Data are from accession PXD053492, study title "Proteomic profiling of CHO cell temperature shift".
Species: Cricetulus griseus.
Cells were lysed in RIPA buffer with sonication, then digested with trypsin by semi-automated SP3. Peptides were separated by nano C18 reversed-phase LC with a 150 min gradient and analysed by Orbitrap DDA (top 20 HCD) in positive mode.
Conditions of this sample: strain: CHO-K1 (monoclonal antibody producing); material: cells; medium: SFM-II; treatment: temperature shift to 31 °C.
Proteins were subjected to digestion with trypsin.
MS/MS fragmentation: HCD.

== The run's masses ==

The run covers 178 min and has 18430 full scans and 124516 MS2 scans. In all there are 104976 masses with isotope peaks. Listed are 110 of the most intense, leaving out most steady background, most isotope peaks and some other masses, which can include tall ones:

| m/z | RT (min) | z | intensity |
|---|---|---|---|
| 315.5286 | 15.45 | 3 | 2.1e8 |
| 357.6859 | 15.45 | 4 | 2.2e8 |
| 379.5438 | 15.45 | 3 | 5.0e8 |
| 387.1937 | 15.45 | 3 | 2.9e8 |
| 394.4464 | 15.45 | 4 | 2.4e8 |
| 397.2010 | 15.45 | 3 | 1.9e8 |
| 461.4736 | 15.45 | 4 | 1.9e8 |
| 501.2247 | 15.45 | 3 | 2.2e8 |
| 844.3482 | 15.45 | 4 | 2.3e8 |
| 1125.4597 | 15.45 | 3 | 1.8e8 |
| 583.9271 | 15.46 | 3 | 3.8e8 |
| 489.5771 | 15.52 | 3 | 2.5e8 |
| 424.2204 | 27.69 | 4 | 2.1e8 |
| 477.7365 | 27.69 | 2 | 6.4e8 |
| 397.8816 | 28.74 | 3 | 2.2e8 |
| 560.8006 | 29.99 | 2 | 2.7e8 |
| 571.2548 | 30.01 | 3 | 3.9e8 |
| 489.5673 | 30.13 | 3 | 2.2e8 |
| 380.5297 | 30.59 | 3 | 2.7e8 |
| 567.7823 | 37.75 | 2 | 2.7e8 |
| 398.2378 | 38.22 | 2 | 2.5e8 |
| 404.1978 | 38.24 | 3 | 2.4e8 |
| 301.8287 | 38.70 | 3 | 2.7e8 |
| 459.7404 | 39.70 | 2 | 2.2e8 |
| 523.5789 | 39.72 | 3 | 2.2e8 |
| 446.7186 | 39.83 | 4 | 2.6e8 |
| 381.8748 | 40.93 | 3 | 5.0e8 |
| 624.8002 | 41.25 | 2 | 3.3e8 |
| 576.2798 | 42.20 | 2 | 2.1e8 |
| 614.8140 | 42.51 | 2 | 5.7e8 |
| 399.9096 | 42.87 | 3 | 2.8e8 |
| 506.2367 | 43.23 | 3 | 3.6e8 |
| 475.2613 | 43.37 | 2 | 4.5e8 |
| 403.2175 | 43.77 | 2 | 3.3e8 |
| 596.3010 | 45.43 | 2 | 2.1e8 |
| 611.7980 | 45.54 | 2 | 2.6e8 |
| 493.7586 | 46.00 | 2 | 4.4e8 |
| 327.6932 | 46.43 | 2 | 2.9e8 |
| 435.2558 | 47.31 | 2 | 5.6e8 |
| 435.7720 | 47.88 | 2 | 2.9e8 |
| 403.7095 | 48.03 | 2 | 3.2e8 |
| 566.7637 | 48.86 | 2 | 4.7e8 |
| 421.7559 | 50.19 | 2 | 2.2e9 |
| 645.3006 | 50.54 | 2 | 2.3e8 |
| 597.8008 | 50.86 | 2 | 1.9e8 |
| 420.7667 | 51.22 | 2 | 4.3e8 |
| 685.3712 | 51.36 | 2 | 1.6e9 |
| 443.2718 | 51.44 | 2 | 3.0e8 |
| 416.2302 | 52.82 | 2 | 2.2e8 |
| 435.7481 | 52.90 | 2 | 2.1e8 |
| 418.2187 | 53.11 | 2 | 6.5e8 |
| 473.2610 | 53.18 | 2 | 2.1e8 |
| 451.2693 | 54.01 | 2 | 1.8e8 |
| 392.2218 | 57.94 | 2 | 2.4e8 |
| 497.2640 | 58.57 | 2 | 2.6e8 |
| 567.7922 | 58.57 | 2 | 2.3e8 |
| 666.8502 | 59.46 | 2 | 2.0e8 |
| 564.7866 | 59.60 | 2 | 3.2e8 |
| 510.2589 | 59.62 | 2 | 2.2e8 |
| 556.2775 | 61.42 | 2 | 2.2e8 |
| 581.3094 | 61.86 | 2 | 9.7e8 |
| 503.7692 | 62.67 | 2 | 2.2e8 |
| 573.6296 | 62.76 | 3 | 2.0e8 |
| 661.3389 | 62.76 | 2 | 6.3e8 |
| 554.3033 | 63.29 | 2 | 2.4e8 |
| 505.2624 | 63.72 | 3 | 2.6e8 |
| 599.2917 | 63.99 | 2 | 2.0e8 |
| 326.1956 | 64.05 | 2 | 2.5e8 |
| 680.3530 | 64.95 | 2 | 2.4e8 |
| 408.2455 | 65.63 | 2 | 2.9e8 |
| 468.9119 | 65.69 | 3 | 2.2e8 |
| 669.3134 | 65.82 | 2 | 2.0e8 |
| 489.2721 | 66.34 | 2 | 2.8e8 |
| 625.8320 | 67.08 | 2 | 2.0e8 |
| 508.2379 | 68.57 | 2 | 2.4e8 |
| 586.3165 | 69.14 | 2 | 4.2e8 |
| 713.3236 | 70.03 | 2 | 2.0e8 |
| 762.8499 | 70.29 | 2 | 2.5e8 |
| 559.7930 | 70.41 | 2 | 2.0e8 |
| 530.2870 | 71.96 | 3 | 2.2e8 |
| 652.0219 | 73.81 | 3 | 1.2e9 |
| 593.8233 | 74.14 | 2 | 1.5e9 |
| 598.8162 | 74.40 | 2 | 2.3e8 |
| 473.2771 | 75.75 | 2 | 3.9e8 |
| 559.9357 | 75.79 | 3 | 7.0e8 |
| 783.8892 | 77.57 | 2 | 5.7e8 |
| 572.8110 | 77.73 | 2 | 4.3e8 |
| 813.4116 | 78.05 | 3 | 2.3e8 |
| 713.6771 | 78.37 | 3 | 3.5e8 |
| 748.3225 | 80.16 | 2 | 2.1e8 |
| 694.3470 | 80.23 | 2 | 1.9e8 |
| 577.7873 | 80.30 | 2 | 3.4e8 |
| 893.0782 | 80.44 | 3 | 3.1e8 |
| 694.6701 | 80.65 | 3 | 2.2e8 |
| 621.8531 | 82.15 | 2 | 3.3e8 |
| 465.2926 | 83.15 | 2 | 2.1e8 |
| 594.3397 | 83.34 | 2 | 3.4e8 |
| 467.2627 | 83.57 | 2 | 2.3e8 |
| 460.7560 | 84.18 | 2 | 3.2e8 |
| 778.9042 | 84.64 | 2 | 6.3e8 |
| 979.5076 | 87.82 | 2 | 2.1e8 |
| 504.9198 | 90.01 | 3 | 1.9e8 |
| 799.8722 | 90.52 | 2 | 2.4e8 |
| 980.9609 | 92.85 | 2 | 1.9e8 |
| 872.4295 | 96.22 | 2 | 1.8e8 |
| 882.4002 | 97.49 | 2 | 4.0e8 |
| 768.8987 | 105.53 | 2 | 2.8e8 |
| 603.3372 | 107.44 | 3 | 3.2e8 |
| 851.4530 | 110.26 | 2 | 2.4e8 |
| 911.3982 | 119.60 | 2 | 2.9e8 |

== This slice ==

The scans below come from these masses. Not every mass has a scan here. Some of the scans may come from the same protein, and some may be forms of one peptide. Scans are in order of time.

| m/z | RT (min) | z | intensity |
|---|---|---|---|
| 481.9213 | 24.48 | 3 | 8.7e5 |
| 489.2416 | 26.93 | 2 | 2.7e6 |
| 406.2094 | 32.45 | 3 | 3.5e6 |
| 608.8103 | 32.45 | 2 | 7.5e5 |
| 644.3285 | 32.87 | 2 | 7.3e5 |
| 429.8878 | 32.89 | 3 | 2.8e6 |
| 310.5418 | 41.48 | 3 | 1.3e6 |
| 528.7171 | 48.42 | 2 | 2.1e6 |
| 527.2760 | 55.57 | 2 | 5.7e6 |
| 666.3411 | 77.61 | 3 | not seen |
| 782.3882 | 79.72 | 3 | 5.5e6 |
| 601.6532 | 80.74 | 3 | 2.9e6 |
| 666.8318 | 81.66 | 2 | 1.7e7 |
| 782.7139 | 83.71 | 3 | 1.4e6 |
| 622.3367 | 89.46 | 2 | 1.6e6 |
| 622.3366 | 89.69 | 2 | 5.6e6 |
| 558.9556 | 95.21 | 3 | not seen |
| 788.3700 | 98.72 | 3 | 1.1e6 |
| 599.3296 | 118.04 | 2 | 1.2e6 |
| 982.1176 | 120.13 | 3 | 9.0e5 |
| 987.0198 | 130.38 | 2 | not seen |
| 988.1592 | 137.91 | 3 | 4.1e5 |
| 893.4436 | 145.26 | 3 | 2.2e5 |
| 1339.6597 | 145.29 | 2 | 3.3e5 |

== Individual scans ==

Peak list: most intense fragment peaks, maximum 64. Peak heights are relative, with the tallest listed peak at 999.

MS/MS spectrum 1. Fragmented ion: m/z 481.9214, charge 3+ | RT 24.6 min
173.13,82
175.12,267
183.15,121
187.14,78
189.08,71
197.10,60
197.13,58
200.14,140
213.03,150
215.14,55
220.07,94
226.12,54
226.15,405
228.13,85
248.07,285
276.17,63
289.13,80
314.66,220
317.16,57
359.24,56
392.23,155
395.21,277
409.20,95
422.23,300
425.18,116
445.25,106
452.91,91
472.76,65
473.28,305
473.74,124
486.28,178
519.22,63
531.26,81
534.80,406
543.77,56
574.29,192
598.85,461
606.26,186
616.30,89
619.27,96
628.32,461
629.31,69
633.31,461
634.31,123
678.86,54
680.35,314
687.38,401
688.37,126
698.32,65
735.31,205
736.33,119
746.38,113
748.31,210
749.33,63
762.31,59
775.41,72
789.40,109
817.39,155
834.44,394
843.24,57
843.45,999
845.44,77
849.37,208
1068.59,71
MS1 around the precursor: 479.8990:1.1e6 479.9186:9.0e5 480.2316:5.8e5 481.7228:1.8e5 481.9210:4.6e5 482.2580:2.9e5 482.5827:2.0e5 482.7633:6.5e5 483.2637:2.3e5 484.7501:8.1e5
Interpretation: SC(cam)KPKPIC(cam)NLAR (confident, 99%)
Source protein: C-1-tetrahydrofolate synthase, cytoplasmic (H671_5g14786, A0A061HZ51)
Annotated peaks: 175.12 -> y1 | 200.14 -> int NL-CO | 220.07 -> a2 | 226.15 -> int KP | 228.13 -> int NL | 248.07 -> b2 | 289.13 -> int C(cam)K | 317.16 -> y5²⁺ | 359.24 -> y3 | 422.23 -> y7²⁺ | 452.91 -> y11³⁺ | 473.28 -> y4 | 486.28 -> y8²⁺ | 534.80 -> y9²⁺ | 598.85 -> y10²⁺ | 633.31 -> y5 | 678.86 -> y11²⁺ | 680.35 -> b6-H2O | 746.38 -> y6 | 843.45 -> y7 | 1068.59 -> y9

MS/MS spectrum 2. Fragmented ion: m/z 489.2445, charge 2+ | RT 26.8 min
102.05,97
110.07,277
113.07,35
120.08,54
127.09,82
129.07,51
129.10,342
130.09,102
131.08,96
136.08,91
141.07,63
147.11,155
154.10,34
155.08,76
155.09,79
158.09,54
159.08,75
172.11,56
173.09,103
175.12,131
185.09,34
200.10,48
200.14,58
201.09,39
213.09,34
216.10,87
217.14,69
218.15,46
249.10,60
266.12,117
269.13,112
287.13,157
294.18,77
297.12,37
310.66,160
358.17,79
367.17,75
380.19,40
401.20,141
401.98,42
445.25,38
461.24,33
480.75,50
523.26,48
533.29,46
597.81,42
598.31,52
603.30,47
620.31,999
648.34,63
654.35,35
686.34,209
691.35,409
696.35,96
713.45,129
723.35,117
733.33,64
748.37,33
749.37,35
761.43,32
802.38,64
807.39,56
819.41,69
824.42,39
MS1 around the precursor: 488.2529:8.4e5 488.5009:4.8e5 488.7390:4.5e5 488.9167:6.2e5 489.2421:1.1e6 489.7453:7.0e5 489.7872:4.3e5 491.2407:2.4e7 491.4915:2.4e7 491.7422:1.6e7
Interpretation: ASQAPSNFR (fairly confident, 90%)
Source protein: C-1-tetrahydrofolate synthase, cytoplasmic (H671_5g14786, A0A061HZ51)
Annotated peaks: 120.08 -> immonium F | 131.08 -> a2 | 141.07 -> b2-H2O | 158.09 -> y1-NH3 | 159.08 -> b2 | 172.11 -> int QA-CO | 175.12 -> y1 | 185.09 -> int PS | 200.10 -> int QA | 216.10 -> int SQ | 269.13 -> b3-H2O | 287.13 -> b3 | 310.66 -> y5²⁺ | 358.17 -> b4 | 401.20 -> y7-H2O²⁺ | 523.26 -> y4 | 620.31 -> y5 | 691.35 -> y6 | 802.38 -> y7-NH3 | 819.41 -> y7

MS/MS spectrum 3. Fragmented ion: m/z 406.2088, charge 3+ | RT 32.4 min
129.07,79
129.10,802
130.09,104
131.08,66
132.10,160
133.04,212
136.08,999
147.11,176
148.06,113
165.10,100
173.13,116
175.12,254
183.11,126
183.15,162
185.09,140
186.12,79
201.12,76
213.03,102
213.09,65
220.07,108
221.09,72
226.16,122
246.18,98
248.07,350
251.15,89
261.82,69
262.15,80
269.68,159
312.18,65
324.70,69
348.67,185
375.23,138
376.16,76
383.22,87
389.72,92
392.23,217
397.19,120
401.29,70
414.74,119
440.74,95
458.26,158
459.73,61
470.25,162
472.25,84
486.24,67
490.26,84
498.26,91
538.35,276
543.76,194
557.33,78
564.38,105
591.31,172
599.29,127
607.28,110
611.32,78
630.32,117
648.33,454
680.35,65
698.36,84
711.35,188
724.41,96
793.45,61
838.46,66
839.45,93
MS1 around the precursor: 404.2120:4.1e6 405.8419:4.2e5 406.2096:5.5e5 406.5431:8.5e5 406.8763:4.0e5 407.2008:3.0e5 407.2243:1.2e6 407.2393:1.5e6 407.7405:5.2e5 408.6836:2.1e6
Interpretation: SC(cam)KPKPIC(cam)NL (leaning, 70%)
Source protein: C-1-tetrahydrofolate synthase, cytoplasmic (H671_5g14786, A0A061HZ51), if the peptide is right
Annotated peaks: 132.10 -> y1 | 133.04 -> immonium C(cam) | 220.07 -> a2 | 248.07 -> b2 | 376.16 -> b3 | 486.24 -> b8²⁺ | 599.29 -> y5-NH3 | 680.35 -> b6-H2O | 698.36 -> b6

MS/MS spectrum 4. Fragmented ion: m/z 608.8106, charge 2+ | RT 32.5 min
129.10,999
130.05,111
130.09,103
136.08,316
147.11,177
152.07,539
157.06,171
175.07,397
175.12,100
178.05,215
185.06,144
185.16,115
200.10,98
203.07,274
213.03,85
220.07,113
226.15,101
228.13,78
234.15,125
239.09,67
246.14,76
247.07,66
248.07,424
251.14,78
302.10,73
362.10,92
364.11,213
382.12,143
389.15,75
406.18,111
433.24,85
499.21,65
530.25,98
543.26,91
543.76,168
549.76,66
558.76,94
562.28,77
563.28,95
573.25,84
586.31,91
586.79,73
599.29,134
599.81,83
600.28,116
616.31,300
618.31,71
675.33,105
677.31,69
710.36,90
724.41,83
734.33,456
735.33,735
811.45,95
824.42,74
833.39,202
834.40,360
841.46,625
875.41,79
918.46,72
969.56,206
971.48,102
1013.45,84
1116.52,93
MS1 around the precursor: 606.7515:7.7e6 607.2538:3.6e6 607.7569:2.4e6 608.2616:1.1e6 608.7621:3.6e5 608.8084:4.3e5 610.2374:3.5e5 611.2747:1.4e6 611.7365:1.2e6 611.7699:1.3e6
Compared with scan 1, the neutral mass is about 227.14 Da lighter. The peaks in common include that scan's b2. Shifted by that mass: scan 1's y4 to 246.14 (y2 here), y5 to 406.18 (y3 here), y7 to 616.31 (y5 here), y9 to 841.46 (y7 here).
Interpretation: SC(cam)KPKPIC(cam)NL (confident, 99%)
Source protein: C-1-tetrahydrofolate synthase, cytoplasmic (H671_5g14786, A0A061HZ51)
Annotated peaks: 220.07 -> a2 | 228.13 -> y2-H2O | 246.14 -> y2 | 248.07 -> b2 | 389.15 -> y3-NH3 | 406.18 -> y3 | 543.26 -> b9²⁺ | 599.29 -> y5-NH3 | 599.81 -> p-H2O²⁺ | 616.31 -> y5 | 710.36 -> int PKPIC(cam)N | 811.45 -> b7 | 824.42 -> y7-NH3 | 841.46 -> y7 | 969.56 -> y8 | 971.48 -> b8

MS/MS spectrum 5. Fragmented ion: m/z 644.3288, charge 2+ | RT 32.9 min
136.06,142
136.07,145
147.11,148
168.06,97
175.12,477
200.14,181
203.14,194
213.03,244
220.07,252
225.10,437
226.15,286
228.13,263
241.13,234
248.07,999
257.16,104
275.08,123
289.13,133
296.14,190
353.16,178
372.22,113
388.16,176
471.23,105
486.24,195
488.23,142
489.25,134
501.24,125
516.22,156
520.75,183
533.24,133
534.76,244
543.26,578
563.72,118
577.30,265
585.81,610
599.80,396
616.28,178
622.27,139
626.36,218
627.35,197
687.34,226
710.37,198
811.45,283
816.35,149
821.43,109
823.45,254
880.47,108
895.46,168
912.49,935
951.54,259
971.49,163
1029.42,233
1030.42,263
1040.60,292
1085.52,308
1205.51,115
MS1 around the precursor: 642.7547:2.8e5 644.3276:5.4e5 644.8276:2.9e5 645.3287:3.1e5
Relative to scan 4, this peptide measures about 71.04 Da heavier. Recurring here: that scan's b2, b7, b8 and b9²⁺. Shifted by that mass: that scan's y5 to 687.34 (y6 here), y7 to 912.49 (y8 here), y8 to 1040.60 (y9 here).
Interpretation: SC(cam)KPKPIC(cam)NLA (confident, 99%)
Source protein: C-1-tetrahydrofolate synthase, cytoplasmic (H671_5g14786, A0A061HZ51)
Annotated peaks: 203.14 -> y2 | 220.07 -> a2 | 248.07 -> b2 | 388.16 -> int IC(cam)N | 486.24 -> b8²⁺ | 534.76 -> b9-NH3²⁺ | 543.26 -> b9²⁺ | 599.80 -> b10²⁺ | 687.34 -> y6 | 710.37 -> int PKPIC(cam)N | 811.45 -> b7 | 895.46 -> y8-NH3 | 912.49 -> y8 | 971.49 -> b8 | 1040.60 -> y9 | 1085.52 -> b9

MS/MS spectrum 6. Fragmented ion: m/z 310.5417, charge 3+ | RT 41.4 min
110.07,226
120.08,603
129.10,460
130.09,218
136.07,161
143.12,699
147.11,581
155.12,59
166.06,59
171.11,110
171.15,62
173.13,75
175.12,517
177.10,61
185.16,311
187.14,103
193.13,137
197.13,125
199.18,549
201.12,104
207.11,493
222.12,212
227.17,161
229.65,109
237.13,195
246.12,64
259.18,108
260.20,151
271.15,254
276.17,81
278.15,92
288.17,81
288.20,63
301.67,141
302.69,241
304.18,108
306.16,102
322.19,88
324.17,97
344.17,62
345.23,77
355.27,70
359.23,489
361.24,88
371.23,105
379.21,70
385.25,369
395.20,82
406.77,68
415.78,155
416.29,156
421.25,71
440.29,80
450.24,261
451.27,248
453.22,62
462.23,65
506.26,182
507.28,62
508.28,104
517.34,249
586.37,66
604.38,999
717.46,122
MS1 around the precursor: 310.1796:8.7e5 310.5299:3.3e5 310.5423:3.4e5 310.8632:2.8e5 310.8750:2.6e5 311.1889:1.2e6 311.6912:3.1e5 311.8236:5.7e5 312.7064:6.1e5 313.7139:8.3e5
Interpretation: VLLSTLKR (confident, 99%)
Source protein: C-1-tetrahydrofolate synthase, cytoplasmic (H671_5g14786, A0A061HZ51)
Annotated peaks: 175.12 -> y1 | 185.16 -> a2 | 259.18 -> y4²⁺ | 302.69 -> y5²⁺ | 359.23 -> y6²⁺ | 406.77 -> y7-H2O²⁺ | 415.78 -> y7²⁺ | 416.29 -> y3 | 517.34 -> y4 | 586.37 -> y5-H2O | 604.38 -> y5 | 717.46 -> y6

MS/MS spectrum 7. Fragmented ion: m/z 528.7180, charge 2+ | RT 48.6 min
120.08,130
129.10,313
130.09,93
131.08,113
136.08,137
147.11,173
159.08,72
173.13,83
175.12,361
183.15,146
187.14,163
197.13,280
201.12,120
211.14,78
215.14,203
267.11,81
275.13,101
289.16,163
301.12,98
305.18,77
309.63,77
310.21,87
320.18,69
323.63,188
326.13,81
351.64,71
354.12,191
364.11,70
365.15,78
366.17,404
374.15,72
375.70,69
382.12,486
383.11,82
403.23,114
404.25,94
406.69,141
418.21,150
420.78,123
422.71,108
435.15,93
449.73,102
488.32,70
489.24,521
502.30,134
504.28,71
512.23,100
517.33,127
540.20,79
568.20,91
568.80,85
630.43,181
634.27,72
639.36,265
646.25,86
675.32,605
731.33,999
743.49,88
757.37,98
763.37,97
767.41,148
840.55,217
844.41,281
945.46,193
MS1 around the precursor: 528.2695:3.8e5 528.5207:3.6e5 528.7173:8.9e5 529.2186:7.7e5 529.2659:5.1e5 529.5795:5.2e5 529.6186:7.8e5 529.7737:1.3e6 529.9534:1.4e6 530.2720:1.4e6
Interpretation: C(pyrocam)THWAEGGR (leaning, 75%)
Source protein: C-1-tetrahydrofolate synthase, cytoplasmic (H671_5g14786, A0A061HZ51), if the peptide is right
Annotated peaks: 175.12 -> y1 | 289.16 -> y3 | 354.12 -> a3 | 382.12 -> b3 | 406.69 -> y7²⁺ | 418.21 -> y4 | 489.24 -> y5 | 540.20 -> a4 | 568.20 -> b4 | 675.32 -> y6

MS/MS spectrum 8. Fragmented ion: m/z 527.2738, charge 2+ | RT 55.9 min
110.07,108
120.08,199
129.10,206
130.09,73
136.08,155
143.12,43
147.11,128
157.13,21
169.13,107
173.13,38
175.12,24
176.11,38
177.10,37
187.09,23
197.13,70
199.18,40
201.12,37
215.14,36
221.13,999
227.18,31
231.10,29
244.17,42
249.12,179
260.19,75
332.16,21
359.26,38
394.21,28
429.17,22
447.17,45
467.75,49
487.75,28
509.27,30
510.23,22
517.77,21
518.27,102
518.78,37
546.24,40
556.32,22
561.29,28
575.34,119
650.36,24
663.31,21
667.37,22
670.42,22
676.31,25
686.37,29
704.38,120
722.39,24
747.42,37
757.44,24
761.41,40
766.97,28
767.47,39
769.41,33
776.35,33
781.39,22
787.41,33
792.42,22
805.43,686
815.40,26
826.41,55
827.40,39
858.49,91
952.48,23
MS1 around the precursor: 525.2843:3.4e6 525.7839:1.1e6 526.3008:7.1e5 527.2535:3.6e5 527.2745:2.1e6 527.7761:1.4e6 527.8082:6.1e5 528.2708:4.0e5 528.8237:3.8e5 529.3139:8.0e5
Interpretation: TFTESEVLK (confident, 99%)
Source protein: a variant or close relative of C-1-tetrahydrofolate synthase, cytoplasmic (H671_5g14786, A0A061HZ51)
Annotated peaks: 120.08 -> immonium F | 129.10 -> y1-H2O | 130.09 -> y1-NH3 | 147.11 -> y1 | 221.13 -> a2 | 231.10 -> int TE | 249.12 -> b2 | 260.19 -> y2 | 332.16 -> b3-H2O | 359.26 -> y3 | 394.21 -> y7-H2O²⁺ | 447.17 -> int TESE | 467.75 -> y8-H2O²⁺ | 518.27 -> p-H2O²⁺ | 575.34 -> y5 | 686.37 -> y6-H2O | 704.38 -> y6 | 776.35 -> b7-H2O | 787.41 -> y7-H2O | 805.43 -> y7

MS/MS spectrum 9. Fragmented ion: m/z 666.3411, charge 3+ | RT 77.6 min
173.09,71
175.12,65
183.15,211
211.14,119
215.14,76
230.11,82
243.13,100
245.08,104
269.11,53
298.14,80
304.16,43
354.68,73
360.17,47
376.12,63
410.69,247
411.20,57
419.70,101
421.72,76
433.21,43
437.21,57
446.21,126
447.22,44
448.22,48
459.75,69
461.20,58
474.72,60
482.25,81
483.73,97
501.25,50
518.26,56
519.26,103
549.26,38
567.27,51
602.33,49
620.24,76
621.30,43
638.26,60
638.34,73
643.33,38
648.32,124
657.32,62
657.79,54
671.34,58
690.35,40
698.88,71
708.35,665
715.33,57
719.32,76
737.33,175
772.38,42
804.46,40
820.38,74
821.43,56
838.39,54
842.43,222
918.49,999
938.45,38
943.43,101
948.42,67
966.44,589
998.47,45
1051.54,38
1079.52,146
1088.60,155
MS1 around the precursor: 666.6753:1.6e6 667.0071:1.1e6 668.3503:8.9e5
Interpretation: MHGGGPTVTAGLPLPEAYTK (confident, 99%)
Source protein: C-1-tetrahydrofolate synthase, cytoplasmic (H671_5g14786, A0A061HZ51)
Annotated peaks: 173.09 -> int TA | 183.15 -> int LP-CO | 211.14 -> int LP | 230.11 -> int TAG | 269.11 -> b2 | 298.14 -> a3 | 354.68 -> y6²⁺ | 360.17 -> b8-H2O²⁺ | 410.69 -> b9-H2O²⁺ | 419.70 -> b9²⁺ | 446.21 -> b10-H2O²⁺ | 459.75 -> y8²⁺ | 461.20 -> int PEAY | 474.72 -> b11-H2O²⁺ | 482.25 -> y4 | 483.73 -> b11²⁺ | 638.26 -> b7 | 671.34 -> int PLPEAY | 690.35 -> y6-H2O | 708.35 -> y6 | 719.32 -> b8-H2O | 737.33 -> b8 | 820.38 -> b9-H2O | 821.43 -> y7 | 838.39 -> b9 | 918.49 -> y8 | 938.45 -> a11 | 948.42 -> b11-H2O | 966.44 -> b11 | 1051.54 -> a12 | 1079.52 -> b12 | 1088.60 -> y10

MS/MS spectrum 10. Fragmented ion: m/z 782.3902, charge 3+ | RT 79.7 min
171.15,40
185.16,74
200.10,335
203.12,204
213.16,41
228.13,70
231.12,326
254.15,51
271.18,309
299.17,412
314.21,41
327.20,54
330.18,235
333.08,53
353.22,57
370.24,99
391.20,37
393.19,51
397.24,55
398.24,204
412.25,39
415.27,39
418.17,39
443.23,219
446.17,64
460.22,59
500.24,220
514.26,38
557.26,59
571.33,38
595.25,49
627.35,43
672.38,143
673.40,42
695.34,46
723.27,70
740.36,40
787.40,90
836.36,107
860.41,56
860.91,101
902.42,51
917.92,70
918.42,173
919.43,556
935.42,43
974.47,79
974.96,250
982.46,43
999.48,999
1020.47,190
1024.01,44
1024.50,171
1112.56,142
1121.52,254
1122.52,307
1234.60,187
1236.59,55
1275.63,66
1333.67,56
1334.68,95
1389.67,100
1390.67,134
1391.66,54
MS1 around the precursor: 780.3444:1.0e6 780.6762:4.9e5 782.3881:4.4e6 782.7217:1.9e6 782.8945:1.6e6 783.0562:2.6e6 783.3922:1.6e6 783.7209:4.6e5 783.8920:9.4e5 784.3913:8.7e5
Interpretation: AGAVVIDC(cam)GINYIPDDTKPNGR (confident, 99%)
Source protein: C-1-tetrahydrofolate synthase, cytoplasmic (H671_5g14786, A0A061HZ51)
Annotated peaks: 200.10 -> b3 | 228.13 -> int GAV | 271.18 -> a4 | 299.17 -> b4 | 327.20 -> int TKP | 333.08 -> int DC(cam)G | 370.24 -> a5 | 391.20 -> int INY | 398.24 -> b5 | 443.23 -> y4 | 446.17 -> int IDC(cam)G | 500.24 -> y9²⁺ | 557.26 -> int PDDTK | 571.33 -> y5 | 672.38 -> y6 | 695.34 -> y12²⁺ | 787.40 -> y7 | 860.41 -> y15²⁺ | 860.91 -> y15²⁺+i | 902.42 -> y8 | 917.92 -> y16²⁺ | 974.47 -> y17²⁺ | 982.46 -> y9-NH3 | 999.48 -> y9 | 1024.01 -> y18²⁺ | 1112.56 -> y10 | 1275.63 -> y11 | 1389.67 -> y12 | 1390.67 -> y12+i

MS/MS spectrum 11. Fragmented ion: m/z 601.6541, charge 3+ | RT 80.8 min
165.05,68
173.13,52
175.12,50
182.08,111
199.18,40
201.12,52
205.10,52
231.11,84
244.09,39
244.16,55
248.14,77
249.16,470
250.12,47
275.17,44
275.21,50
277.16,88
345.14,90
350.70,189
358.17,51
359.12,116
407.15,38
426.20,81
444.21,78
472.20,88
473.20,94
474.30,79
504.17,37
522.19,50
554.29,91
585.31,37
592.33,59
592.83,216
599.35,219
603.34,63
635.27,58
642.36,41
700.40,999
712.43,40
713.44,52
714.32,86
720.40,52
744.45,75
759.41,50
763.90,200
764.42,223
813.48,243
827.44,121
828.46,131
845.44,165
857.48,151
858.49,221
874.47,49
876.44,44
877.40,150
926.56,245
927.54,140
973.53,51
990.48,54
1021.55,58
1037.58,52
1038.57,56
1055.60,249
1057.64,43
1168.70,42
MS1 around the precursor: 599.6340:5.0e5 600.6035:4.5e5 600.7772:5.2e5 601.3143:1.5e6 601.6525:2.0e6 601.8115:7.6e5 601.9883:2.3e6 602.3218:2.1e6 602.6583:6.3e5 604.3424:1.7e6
Interpretation: IYGADDIELLPEAQKK (confident, 99%)
Source protein: C-1-tetrahydrofolate synthase, cytoplasmic (H671_5g14786, A0A061HZ51)
Annotated peaks: 244.09 -> int GAD | 249.16 -> a2 | 275.21 -> y2 | 277.16 -> b2 | 350.70 -> y6²⁺ | 359.12 -> int GADD | 407.15 -> int YGAD | 426.20 -> int PEAQ | 474.30 -> y4 | 554.29 -> int PEAQK | 603.34 -> y5 | 635.27 -> b6 | 642.36 -> y11²⁺ | 700.40 -> y6 | 763.90 -> y14²⁺ | 813.48 -> y7 | 845.44 -> y15²⁺ | 877.40 -> b8 | 926.56 -> y8 | 990.48 -> b9 | 1037.58 -> y9-H2O | 1038.57 -> y9-NH3 | 1055.60 -> y9 | 1168.70 -> y10

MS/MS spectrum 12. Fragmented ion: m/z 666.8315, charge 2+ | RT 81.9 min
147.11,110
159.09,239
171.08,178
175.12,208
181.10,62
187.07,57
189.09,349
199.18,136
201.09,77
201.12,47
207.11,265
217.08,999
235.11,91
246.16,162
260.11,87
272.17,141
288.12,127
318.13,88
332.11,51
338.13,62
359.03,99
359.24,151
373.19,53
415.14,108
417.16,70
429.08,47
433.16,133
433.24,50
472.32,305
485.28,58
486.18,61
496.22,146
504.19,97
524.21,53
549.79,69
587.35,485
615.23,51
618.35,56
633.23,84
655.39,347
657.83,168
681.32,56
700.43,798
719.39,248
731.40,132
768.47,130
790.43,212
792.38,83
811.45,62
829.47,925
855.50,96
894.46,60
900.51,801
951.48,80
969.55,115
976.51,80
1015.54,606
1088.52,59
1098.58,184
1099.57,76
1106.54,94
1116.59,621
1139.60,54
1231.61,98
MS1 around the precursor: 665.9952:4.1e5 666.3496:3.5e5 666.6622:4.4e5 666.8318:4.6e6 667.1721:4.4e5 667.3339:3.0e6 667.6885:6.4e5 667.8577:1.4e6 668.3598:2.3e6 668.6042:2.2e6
Interpretation: TDTDAELDLIAR (confident, 99%)
Source protein: C-1-tetrahydrofolate synthase, cytoplasmic (H671_5g14786, A0A061HZ51)
Annotated peaks: 175.12 -> y1 | 187.07 -> int DA | 189.09 -> a2 | 201.09 -> int AE | 217.08 -> b2 | 246.16 -> y2 | 288.12 -> int TDA | 318.13 -> b3 | 332.11 -> int DTD | 359.24 -> y3 | 415.14 -> b4-H2O | 417.16 -> int TDAE | 433.16 -> b4 | 472.32 -> y4 | 486.18 -> b5-H2O | 504.19 -> b5 | 549.79 -> y10-H2O²⁺ | 587.35 -> y5 | 615.23 -> b6-H2O | 633.23 -> b6 | 657.83 -> p-H2O²⁺ | 700.43 -> y6 | 829.47 -> y7 | 900.51 -> y8 | 1015.54 -> y9 | 1098.58 -> y10-H2O | 1099.57 -> y10-NH3 | 1116.59 -> y10 | 1231.61 -> y11

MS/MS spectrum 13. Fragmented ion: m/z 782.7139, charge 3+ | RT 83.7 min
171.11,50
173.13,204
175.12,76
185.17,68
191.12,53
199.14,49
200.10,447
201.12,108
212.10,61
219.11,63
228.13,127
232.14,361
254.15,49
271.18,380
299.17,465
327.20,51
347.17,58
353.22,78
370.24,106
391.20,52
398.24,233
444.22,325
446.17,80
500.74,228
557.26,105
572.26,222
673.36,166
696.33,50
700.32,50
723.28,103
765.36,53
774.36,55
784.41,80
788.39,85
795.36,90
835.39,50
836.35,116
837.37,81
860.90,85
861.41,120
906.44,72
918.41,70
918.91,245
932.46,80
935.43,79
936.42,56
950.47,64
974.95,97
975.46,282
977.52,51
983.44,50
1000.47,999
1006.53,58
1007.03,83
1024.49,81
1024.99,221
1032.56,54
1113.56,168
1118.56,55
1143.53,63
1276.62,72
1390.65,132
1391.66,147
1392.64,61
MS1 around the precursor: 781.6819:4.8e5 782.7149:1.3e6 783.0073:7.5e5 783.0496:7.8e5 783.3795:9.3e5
Relative to scan 10, this peptide measures about 0.97 Da heavier. Shared peaks include that scan's b3, b4 and b5. Shifted by that mass, divided by the ion's charge: scan 10's y6 to 673.36, y7 to 788.39, y9 to 1000.47, y9²⁺ to 500.74, y11 to 1276.62.
Interpretation: AGAVVIDC(cam)GINYIPDDTKPN(deam)GR (confident, 99%)
Source protein: C-1-tetrahydrofolate synthase, cytoplasmic (H671_5g14786, A0A061HZ51)
Annotated peaks: 171.11 -> int AV | 175.12 -> y1 | 199.14 -> int VV | 200.10 -> b3 | 228.13 -> int IN | 232.14 -> y2 | 271.18 -> a4 | 299.17 -> b4 | 327.20 -> int TKP | 347.17 -> y3 | 370.24 -> a5 | 391.20 -> int INY | 398.24 -> b5 | 444.22 -> y4 | 446.17 -> int IDC(cam)G | 500.74 -> y9²⁺ | 673.36 -> y6 | 788.39 -> y7 | 860.90 -> y15²⁺ | 861.41 -> y15²⁺+i | 918.41 -> y16²⁺ | 974.95 -> y17²⁺ | 983.44 -> y9-NH3 | 1000.47 -> y9 | 1024.49 -> y18²⁺ | 1276.62 -> y11 | 1390.65 -> y12 | 1391.66 -> y12+i

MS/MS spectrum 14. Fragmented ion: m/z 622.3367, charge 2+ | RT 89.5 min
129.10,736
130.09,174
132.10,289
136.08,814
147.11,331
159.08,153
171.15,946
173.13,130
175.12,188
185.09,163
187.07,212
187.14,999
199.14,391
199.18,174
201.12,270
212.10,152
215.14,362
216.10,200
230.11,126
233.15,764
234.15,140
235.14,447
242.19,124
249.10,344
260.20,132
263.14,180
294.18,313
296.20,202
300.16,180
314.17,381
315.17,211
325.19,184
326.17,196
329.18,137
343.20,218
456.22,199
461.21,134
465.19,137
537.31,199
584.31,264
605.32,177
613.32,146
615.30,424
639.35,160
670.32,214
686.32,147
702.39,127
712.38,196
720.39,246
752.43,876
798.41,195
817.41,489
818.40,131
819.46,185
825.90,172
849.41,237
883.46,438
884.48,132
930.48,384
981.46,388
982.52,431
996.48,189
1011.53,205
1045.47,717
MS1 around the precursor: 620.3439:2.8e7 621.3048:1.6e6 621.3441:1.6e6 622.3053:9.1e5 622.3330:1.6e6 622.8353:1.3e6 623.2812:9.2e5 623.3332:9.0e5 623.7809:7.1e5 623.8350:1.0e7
Interpretation: DAIKPNLMQTL (confident, 99%)
Source protein: C-1-tetrahydrofolate synthase, cytoplasmic (H671_5g14786, A0A061HZ51)
Annotated peaks: 132.10 -> y1 | 159.08 -> a2 | 187.07 -> b2 | 215.14 -> y2-H2O | 233.15 -> y2 | 300.16 -> b3 | 325.19 -> int PNL | 343.20 -> y3-H2O | 456.22 -> int PNLM | 605.32 -> y5 | 613.32 -> p-H2O²⁺ | 639.35 -> b6 | 752.43 -> b7 | 798.41 -> y7-H2O | 883.46 -> b8 | 1011.53 -> b9

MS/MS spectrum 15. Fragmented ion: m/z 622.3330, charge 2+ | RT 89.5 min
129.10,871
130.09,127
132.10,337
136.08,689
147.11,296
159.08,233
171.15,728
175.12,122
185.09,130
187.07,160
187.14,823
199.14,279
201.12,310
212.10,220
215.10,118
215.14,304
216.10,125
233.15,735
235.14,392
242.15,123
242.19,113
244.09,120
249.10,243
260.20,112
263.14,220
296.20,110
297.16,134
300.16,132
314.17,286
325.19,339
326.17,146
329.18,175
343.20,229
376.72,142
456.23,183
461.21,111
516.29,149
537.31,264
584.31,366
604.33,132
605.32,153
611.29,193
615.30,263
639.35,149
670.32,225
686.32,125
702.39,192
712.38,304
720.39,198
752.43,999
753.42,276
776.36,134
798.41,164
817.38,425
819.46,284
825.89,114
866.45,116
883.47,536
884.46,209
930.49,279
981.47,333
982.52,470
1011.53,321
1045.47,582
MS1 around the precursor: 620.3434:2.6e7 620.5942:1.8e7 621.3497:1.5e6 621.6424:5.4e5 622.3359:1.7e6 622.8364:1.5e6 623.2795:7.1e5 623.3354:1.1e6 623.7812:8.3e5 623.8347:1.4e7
The same precursor as scan 14 and at about the same time. Recurring here: that scan's b2, b3, b6, b7, b8, b9, y1 and y2.
Interpretation: DAIKPNLMQTL (confident, 99%)
Source protein: C-1-tetrahydrofolate synthase, cytoplasmic (H671_5g14786, A0A061HZ51)
Annotated peaks: 132.10 -> y1 | 159.08 -> a2 | 187.07 -> b2 | 215.14 -> y2-H2O | 233.15 -> y2 | 300.16 -> b3 | 325.19 -> int PNL | 343.20 -> y3-H2O | 376.72 -> b7²⁺ | 456.23 -> int PNLM | 639.35 -> b6 | 752.43 -> b7 | 798.41 -> y7-H2O | 866.45 -> b8-NH3 | 883.47 -> b8 | 1011.53 -> b9

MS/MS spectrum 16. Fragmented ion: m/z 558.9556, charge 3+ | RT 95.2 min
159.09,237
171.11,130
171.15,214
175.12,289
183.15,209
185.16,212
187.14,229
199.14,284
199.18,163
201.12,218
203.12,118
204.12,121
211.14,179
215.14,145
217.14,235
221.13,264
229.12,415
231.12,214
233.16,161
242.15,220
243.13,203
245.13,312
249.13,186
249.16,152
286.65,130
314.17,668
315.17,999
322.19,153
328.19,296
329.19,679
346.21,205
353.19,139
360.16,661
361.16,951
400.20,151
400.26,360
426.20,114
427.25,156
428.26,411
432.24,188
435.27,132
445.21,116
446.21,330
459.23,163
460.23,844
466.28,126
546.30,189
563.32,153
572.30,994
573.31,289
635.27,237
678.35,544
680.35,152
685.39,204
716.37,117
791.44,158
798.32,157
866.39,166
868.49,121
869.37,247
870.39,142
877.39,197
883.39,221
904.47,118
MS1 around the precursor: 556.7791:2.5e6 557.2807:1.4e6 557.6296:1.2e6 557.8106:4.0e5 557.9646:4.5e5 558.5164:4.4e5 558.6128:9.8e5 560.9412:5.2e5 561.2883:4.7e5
Relative to scan 11, the neutral mass is about 128.10 Da lighter. Shared peaks include scan 11's b6 and b8. Moved by the same mass, divided by the ion's charge: that scan's y4 to 346.21 (y3 here), y6 to 572.30 (y5 here), y6²⁺ to 286.65 (y5²⁺ here), y7 to 685.39 (y6 here).
Interpretation: IYGADDIELLPEAQK (fairly confident, 90%)
Source protein: C-1-tetrahydrofolate synthase, cytoplasmic (H671_5g14786, A0A061HZ51)
Annotated peaks: 249.16 -> a2 | 286.65 -> y5²⁺ | 346.21 -> y3 | 572.30 -> y5 | 635.27 -> b6 | 685.39 -> y6 | 877.39 -> b8

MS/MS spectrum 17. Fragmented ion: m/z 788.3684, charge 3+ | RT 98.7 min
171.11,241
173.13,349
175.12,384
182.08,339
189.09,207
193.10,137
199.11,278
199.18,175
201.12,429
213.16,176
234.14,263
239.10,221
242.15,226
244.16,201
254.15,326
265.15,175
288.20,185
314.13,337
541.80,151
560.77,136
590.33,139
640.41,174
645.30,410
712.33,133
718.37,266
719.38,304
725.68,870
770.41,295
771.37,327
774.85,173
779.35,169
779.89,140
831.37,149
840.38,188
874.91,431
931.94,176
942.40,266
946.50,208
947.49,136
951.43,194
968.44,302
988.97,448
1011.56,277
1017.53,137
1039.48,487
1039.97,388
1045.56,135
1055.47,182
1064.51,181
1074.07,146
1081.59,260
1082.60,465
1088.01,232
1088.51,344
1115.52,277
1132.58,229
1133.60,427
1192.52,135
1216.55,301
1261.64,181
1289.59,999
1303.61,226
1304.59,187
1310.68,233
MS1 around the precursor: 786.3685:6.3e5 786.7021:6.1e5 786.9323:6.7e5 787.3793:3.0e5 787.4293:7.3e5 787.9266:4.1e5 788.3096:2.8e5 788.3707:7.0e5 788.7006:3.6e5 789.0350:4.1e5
Interpretation: STPTDLSLC(cam)VPHLYSC(cam)LEDR (confident, 99%)
Source protein: Cytoskeleton-associated protein 5 (Ckap5, A0A8C2M2M6)
Annotated peaks: 175.12 -> y1 | 189.09 -> b2 | 314.13 -> int PTD | 645.30 -> y10²⁺ | 725.68 -> y18³⁺ | 774.85 -> y12²⁺ | 874.91 -> y14²⁺ | 942.40 -> y7 | 988.97 -> y16²⁺ | 1039.48 -> y17²⁺ | 1055.47 -> y8 | 1088.01 -> y18²⁺ | 1088.51 -> y18²⁺+i | 1192.52 -> y9 | 1289.59 -> y10

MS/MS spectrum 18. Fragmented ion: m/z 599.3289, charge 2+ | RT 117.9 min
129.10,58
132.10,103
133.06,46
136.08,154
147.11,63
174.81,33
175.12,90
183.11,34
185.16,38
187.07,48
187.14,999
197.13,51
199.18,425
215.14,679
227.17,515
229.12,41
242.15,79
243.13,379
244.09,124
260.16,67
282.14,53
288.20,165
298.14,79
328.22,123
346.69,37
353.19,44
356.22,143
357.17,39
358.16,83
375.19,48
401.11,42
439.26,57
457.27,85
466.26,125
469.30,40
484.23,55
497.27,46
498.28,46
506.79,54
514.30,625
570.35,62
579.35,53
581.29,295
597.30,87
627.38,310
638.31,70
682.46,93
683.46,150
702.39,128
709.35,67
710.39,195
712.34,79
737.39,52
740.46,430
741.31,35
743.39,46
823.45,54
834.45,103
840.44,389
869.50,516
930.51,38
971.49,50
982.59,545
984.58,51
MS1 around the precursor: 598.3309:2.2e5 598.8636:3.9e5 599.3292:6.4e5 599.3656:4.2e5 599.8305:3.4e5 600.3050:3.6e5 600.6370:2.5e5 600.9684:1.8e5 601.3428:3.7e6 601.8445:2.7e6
Interpretation: IIMPPSALDQL (confident, 99%)
Source protein: Ubiquitin recognition factor in ER-associated degradation protein 1 (Ufd1, A0A8C2M8J3)
Annotated peaks: 132.10 -> y1 | 199.18 -> a2 | 227.17 -> b2 | 242.15 -> y2-H2O | 243.13 -> y2-NH3 | 260.16 -> y2 | 282.14 -> int PPS | 357.17 -> y3-H2O | 358.16 -> y3-NH3 | 375.19 -> y3 | 466.26 -> int PPSAL | 581.29 -> int PPSALD | 710.39 -> b7 | 743.39 -> y7 | 840.44 -> y8 | 971.49 -> y9

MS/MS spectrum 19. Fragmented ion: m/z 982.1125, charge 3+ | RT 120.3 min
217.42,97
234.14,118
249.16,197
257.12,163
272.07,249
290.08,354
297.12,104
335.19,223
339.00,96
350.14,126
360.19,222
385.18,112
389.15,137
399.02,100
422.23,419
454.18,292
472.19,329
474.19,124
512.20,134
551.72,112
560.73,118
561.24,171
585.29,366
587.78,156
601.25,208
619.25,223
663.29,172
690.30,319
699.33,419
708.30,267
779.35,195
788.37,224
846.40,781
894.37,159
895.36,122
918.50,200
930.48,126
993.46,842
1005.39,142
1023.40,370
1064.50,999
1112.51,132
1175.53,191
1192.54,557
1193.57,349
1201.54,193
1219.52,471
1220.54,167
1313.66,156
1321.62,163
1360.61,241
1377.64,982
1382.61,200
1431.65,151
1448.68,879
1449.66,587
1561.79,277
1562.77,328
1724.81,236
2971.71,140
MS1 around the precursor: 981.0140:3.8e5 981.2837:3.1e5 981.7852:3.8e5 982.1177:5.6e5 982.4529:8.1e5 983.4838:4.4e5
Interpretation: EC(cam)VTFAADEPVYIAGQQAFFNYSTSK isolated at M+1 (fairly confident, 85%)
Source protein: Heterogeneous nuclear ribonucleoprotein L-like isoform X3 (Hnrnpll, A0A9J7GE43)
Annotated peaks: 234.14 -> y2 | 257.12 -> int QQ | 272.07 -> b2-H2O | 290.08 -> b2 | 335.19 -> y3 | 360.19 -> int PVY | 385.18 -> int AGQQ | 389.15 -> b3 | 422.23 -> y4 | 472.19 -> b4-H2O | 585.29 -> y5 | 587.78 -> y10-H2O²⁺ | 619.25 -> b5-H2O | 690.30 -> b6-H2O | 699.33 -> y6 | 708.30 -> b6 | 779.35 -> b7 | 846.40 -> y7 | 894.37 -> b8 | 993.46 -> y8 | 1005.39 -> b9-H2O | 1023.40 -> b9 | 1064.50 -> y9 | 1175.53 -> y10-NH3 | 1201.54 -> b11-H2O | 1219.52 -> b11 | 1360.61 -> y12-NH3 | 1377.64 -> y12 | 1382.61 -> b12 | 1431.65 -> y13-NH3 | 1448.68 -> y13 | 1561.79 -> y14 | 1724.81 -> y15

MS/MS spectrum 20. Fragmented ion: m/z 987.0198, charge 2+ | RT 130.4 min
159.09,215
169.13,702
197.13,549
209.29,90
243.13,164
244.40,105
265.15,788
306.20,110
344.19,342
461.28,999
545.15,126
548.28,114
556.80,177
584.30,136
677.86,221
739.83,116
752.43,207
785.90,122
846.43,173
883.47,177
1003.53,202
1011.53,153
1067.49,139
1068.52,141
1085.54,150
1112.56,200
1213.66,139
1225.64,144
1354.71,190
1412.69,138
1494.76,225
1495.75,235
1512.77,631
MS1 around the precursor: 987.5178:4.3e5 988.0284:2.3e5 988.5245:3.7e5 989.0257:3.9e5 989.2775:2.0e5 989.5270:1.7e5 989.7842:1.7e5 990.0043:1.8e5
Against scan 14, this peptide measures about 729.37 Da heavier. Recurring here: scan 14's b7, b8 and b9.
Interpretation: DAIKPNLMQTLEGTPVFV (fairly confident, 90%)
Source protein: C-1-tetrahydrofolate synthase, cytoplasmic (H671_5g14786, A0A061HZ51)
Annotated peaks: 169.13 -> int PV-CO | 197.13 -> int PV | 243.13 -> int LE | 265.15 -> y2 | 344.19 -> int PVF | 461.28 -> y4 | 548.28 -> b10-NH3²⁺ | 556.80 -> b10²⁺ | 677.86 -> b12²⁺ | 752.43 -> b7 | 846.43 -> b16-NH3²⁺ | 883.47 -> b8 | 1011.53 -> b9 | 1112.56 -> b10 | 1354.71 -> b12 | 1494.76 -> b14-H2O | 1495.75 -> b14-NH3 | 1512.77 -> b14

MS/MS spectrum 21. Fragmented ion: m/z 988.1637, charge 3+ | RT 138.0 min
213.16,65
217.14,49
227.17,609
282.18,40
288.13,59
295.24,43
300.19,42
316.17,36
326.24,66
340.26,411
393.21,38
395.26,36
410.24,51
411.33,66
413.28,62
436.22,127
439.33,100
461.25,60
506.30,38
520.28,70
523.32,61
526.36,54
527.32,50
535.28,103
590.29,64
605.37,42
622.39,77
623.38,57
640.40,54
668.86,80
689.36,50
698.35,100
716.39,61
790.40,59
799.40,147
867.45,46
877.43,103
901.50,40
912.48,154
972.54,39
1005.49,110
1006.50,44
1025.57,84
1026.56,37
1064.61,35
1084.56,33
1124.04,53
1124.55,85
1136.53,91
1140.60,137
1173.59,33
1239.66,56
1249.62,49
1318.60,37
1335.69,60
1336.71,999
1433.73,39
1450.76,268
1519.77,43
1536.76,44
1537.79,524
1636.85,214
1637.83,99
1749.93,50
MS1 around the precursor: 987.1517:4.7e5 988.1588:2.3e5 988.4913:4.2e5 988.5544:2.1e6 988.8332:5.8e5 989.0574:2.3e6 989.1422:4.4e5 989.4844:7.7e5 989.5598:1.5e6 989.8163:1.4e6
Interpretation: ASFITPVPGGVGPMTVAMLMQSTVESAQR (fairly confident, 90%)
Source protein: C-1-tetrahydrofolate synthase, cytoplasmic (H671_5g14786, A0A061HZ51)
Annotated peaks: 288.13 -> b3-H2O | 461.25 -> y4 | 520.28 -> b5 | 590.29 -> y5 | 689.36 -> y6 | 716.39 -> b7 | 790.40 -> y7 | 877.43 -> y8 | 1005.49 -> y9 | 1026.56 -> b11 | 1124.04 -> y22²⁺ | 1124.55 -> y22²⁺+i | 1136.53 -> y10 | 1173.59 -> y23²⁺ | 1249.62 -> y11
Probably co-isolated: LLIVSNPVDILTYMAWK, charge 2, m/z 988.55; its peaks: 227.17 -> b2 | 340.26 -> b3 | 439.33 -> b4 | 526.36 -> b5 | 640.40 -> b6 | 1749.93 -> y15

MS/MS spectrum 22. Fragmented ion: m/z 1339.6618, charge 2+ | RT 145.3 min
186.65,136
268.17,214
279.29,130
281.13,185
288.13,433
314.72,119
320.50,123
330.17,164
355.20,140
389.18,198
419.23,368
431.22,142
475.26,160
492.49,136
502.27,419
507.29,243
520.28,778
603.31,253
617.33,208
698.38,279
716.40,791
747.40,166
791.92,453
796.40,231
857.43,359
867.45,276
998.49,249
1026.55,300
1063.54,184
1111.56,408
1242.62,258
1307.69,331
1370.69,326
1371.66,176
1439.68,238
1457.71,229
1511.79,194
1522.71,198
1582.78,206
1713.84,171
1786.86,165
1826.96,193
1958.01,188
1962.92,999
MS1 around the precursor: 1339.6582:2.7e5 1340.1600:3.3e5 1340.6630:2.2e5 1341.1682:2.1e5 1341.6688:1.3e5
Relative to scan 21, the neutral mass is about 284.16 Da lighter. Shared peaks include that scan's b5, b7 and b11.
Interpretation: ASFITPVPGGVGPMTVAMLMQSTVESA (fairly confident, 90%)
Source protein: C-1-tetrahydrofolate synthase, cytoplasmic (H671_5g14786, A0A061HZ51)
Annotated peaks: 288.13 -> b3-H2O | 419.23 -> b4 | 502.27 -> b5-H2O | 507.29 -> int PVPGGV | 520.28 -> b5 | 617.33 -> b6 | 698.38 -> b7-H2O | 716.40 -> b7 | 1026.55 -> b11 | 1511.79 -> b16 | 1713.84 -> b18 | 1826.96 -> b19 | 1958.01 -> b20 | 1962.92 -> y20

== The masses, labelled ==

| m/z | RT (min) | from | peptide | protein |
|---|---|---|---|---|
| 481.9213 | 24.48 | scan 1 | SC(cam)KPKPIC(cam)NLAR | C-1-tetrahydrofolate synthase, cytoplasmic (A0A061HZ51) |
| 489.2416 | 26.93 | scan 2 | ASQAPSNFR | C-1-tetrahydrofolate synthase, cytoplasmic (A0A061HZ51) |
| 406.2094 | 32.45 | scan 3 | SC(cam)KPKPIC(cam)NL (uncertain) | C-1-tetrahydrofolate synthase, cytoplasmic (A0A061HZ51), if the peptide is right |
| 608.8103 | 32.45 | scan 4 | SC(cam)KPKPIC(cam)NL | C-1-tetrahydrofolate synthase, cytoplasmic (A0A061HZ51) |
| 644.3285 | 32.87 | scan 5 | SC(cam)KPKPIC(cam)NLA | C-1-tetrahydrofolate synthase, cytoplasmic (A0A061HZ51) |
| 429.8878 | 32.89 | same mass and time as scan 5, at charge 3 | SC(cam)KPKPIC(cam)NLA | C-1-tetrahydrofolate synthase, cytoplasmic (A0A061HZ51) |
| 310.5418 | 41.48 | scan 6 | VLLSTLKR | C-1-tetrahydrofolate synthase, cytoplasmic (A0A061HZ51) |
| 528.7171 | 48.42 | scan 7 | C(pyrocam)THWAEGGR (uncertain) | C-1-tetrahydrofolate synthase, cytoplasmic (A0A061HZ51), if the peptide is right |
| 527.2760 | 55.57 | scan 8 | TFTESEVLK | a variant or close relative of C-1-tetrahydrofolate synthase, cytoplasmic (A0A061HZ51) |
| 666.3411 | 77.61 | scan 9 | MHGGGPTVTAGLPLPEAYTK | C-1-tetrahydrofolate synthase, cytoplasmic (A0A061HZ51) |
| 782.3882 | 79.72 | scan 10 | AGAVVIDC(cam)GINYIPDDTKPNGR | C-1-tetrahydrofolate synthase, cytoplasmic (A0A061HZ51) |
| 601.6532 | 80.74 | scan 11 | IYGADDIELLPEAQKK | C-1-tetrahydrofolate synthase, cytoplasmic (A0A061HZ51) |
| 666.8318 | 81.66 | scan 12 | TDTDAELDLIAR | C-1-tetrahydrofolate synthase, cytoplasmic (A0A061HZ51) |
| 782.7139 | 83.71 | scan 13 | AGAVVIDC(cam)GINYIPDDTKPN(deam)GR | C-1-tetrahydrofolate synthase, cytoplasmic (A0A061HZ51) |
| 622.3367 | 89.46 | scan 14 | DAIKPNLMQTL | C-1-tetrahydrofolate synthase, cytoplasmic (A0A061HZ51) |
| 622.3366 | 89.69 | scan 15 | DAIKPNLMQTL | C-1-tetrahydrofolate synthase, cytoplasmic (A0A061HZ51) |
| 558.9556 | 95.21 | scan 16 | IYGADDIELLPEAQK | C-1-tetrahydrofolate synthase, cytoplasmic (A0A061HZ51) |
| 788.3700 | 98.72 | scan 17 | STPTDLSLC(cam)VPHLYSC(cam)LEDR | Ckap5 |
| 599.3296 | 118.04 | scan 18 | IIMPPSALDQL | Ufd1 |
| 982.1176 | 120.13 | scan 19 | EC(cam)VTFAADEPVYIAGQQAFFNYSTSK isolated at M+1 | Hnrnpll |
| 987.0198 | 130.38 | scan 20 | DAIKPNLMQTLEGTPVFV | C-1-tetrahydrofolate synthase, cytoplasmic (A0A061HZ51) |
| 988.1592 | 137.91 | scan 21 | ASFITPVPGGVGPMTVAMLMQSTVESAQR | C-1-tetrahydrofolate synthase, cytoplasmic (A0A061HZ51) |
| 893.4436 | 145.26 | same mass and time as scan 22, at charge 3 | ASFITPVPGGVGPMTVAMLMQSTVESA | C-1-tetrahydrofolate synthase, cytoplasmic (A0A061HZ51) |
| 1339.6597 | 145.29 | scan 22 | ASFITPVPGGVGPMTVAMLMQSTVESA | C-1-tetrahydrofolate synthase, cytoplasmic (A0A061HZ51) |

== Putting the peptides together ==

- Scans 1, 2, 4, 5, 6, 8, 9, 10, 11, 12, 13, 14, 15, 16, 20, 21 and 22: 15 peptides of C-1-tetrahydrofolate synthase, cytoplasmic (H671_5g14786, A0A061HZ51) or of its close relatives. Scans 3 and 7 may belong here too.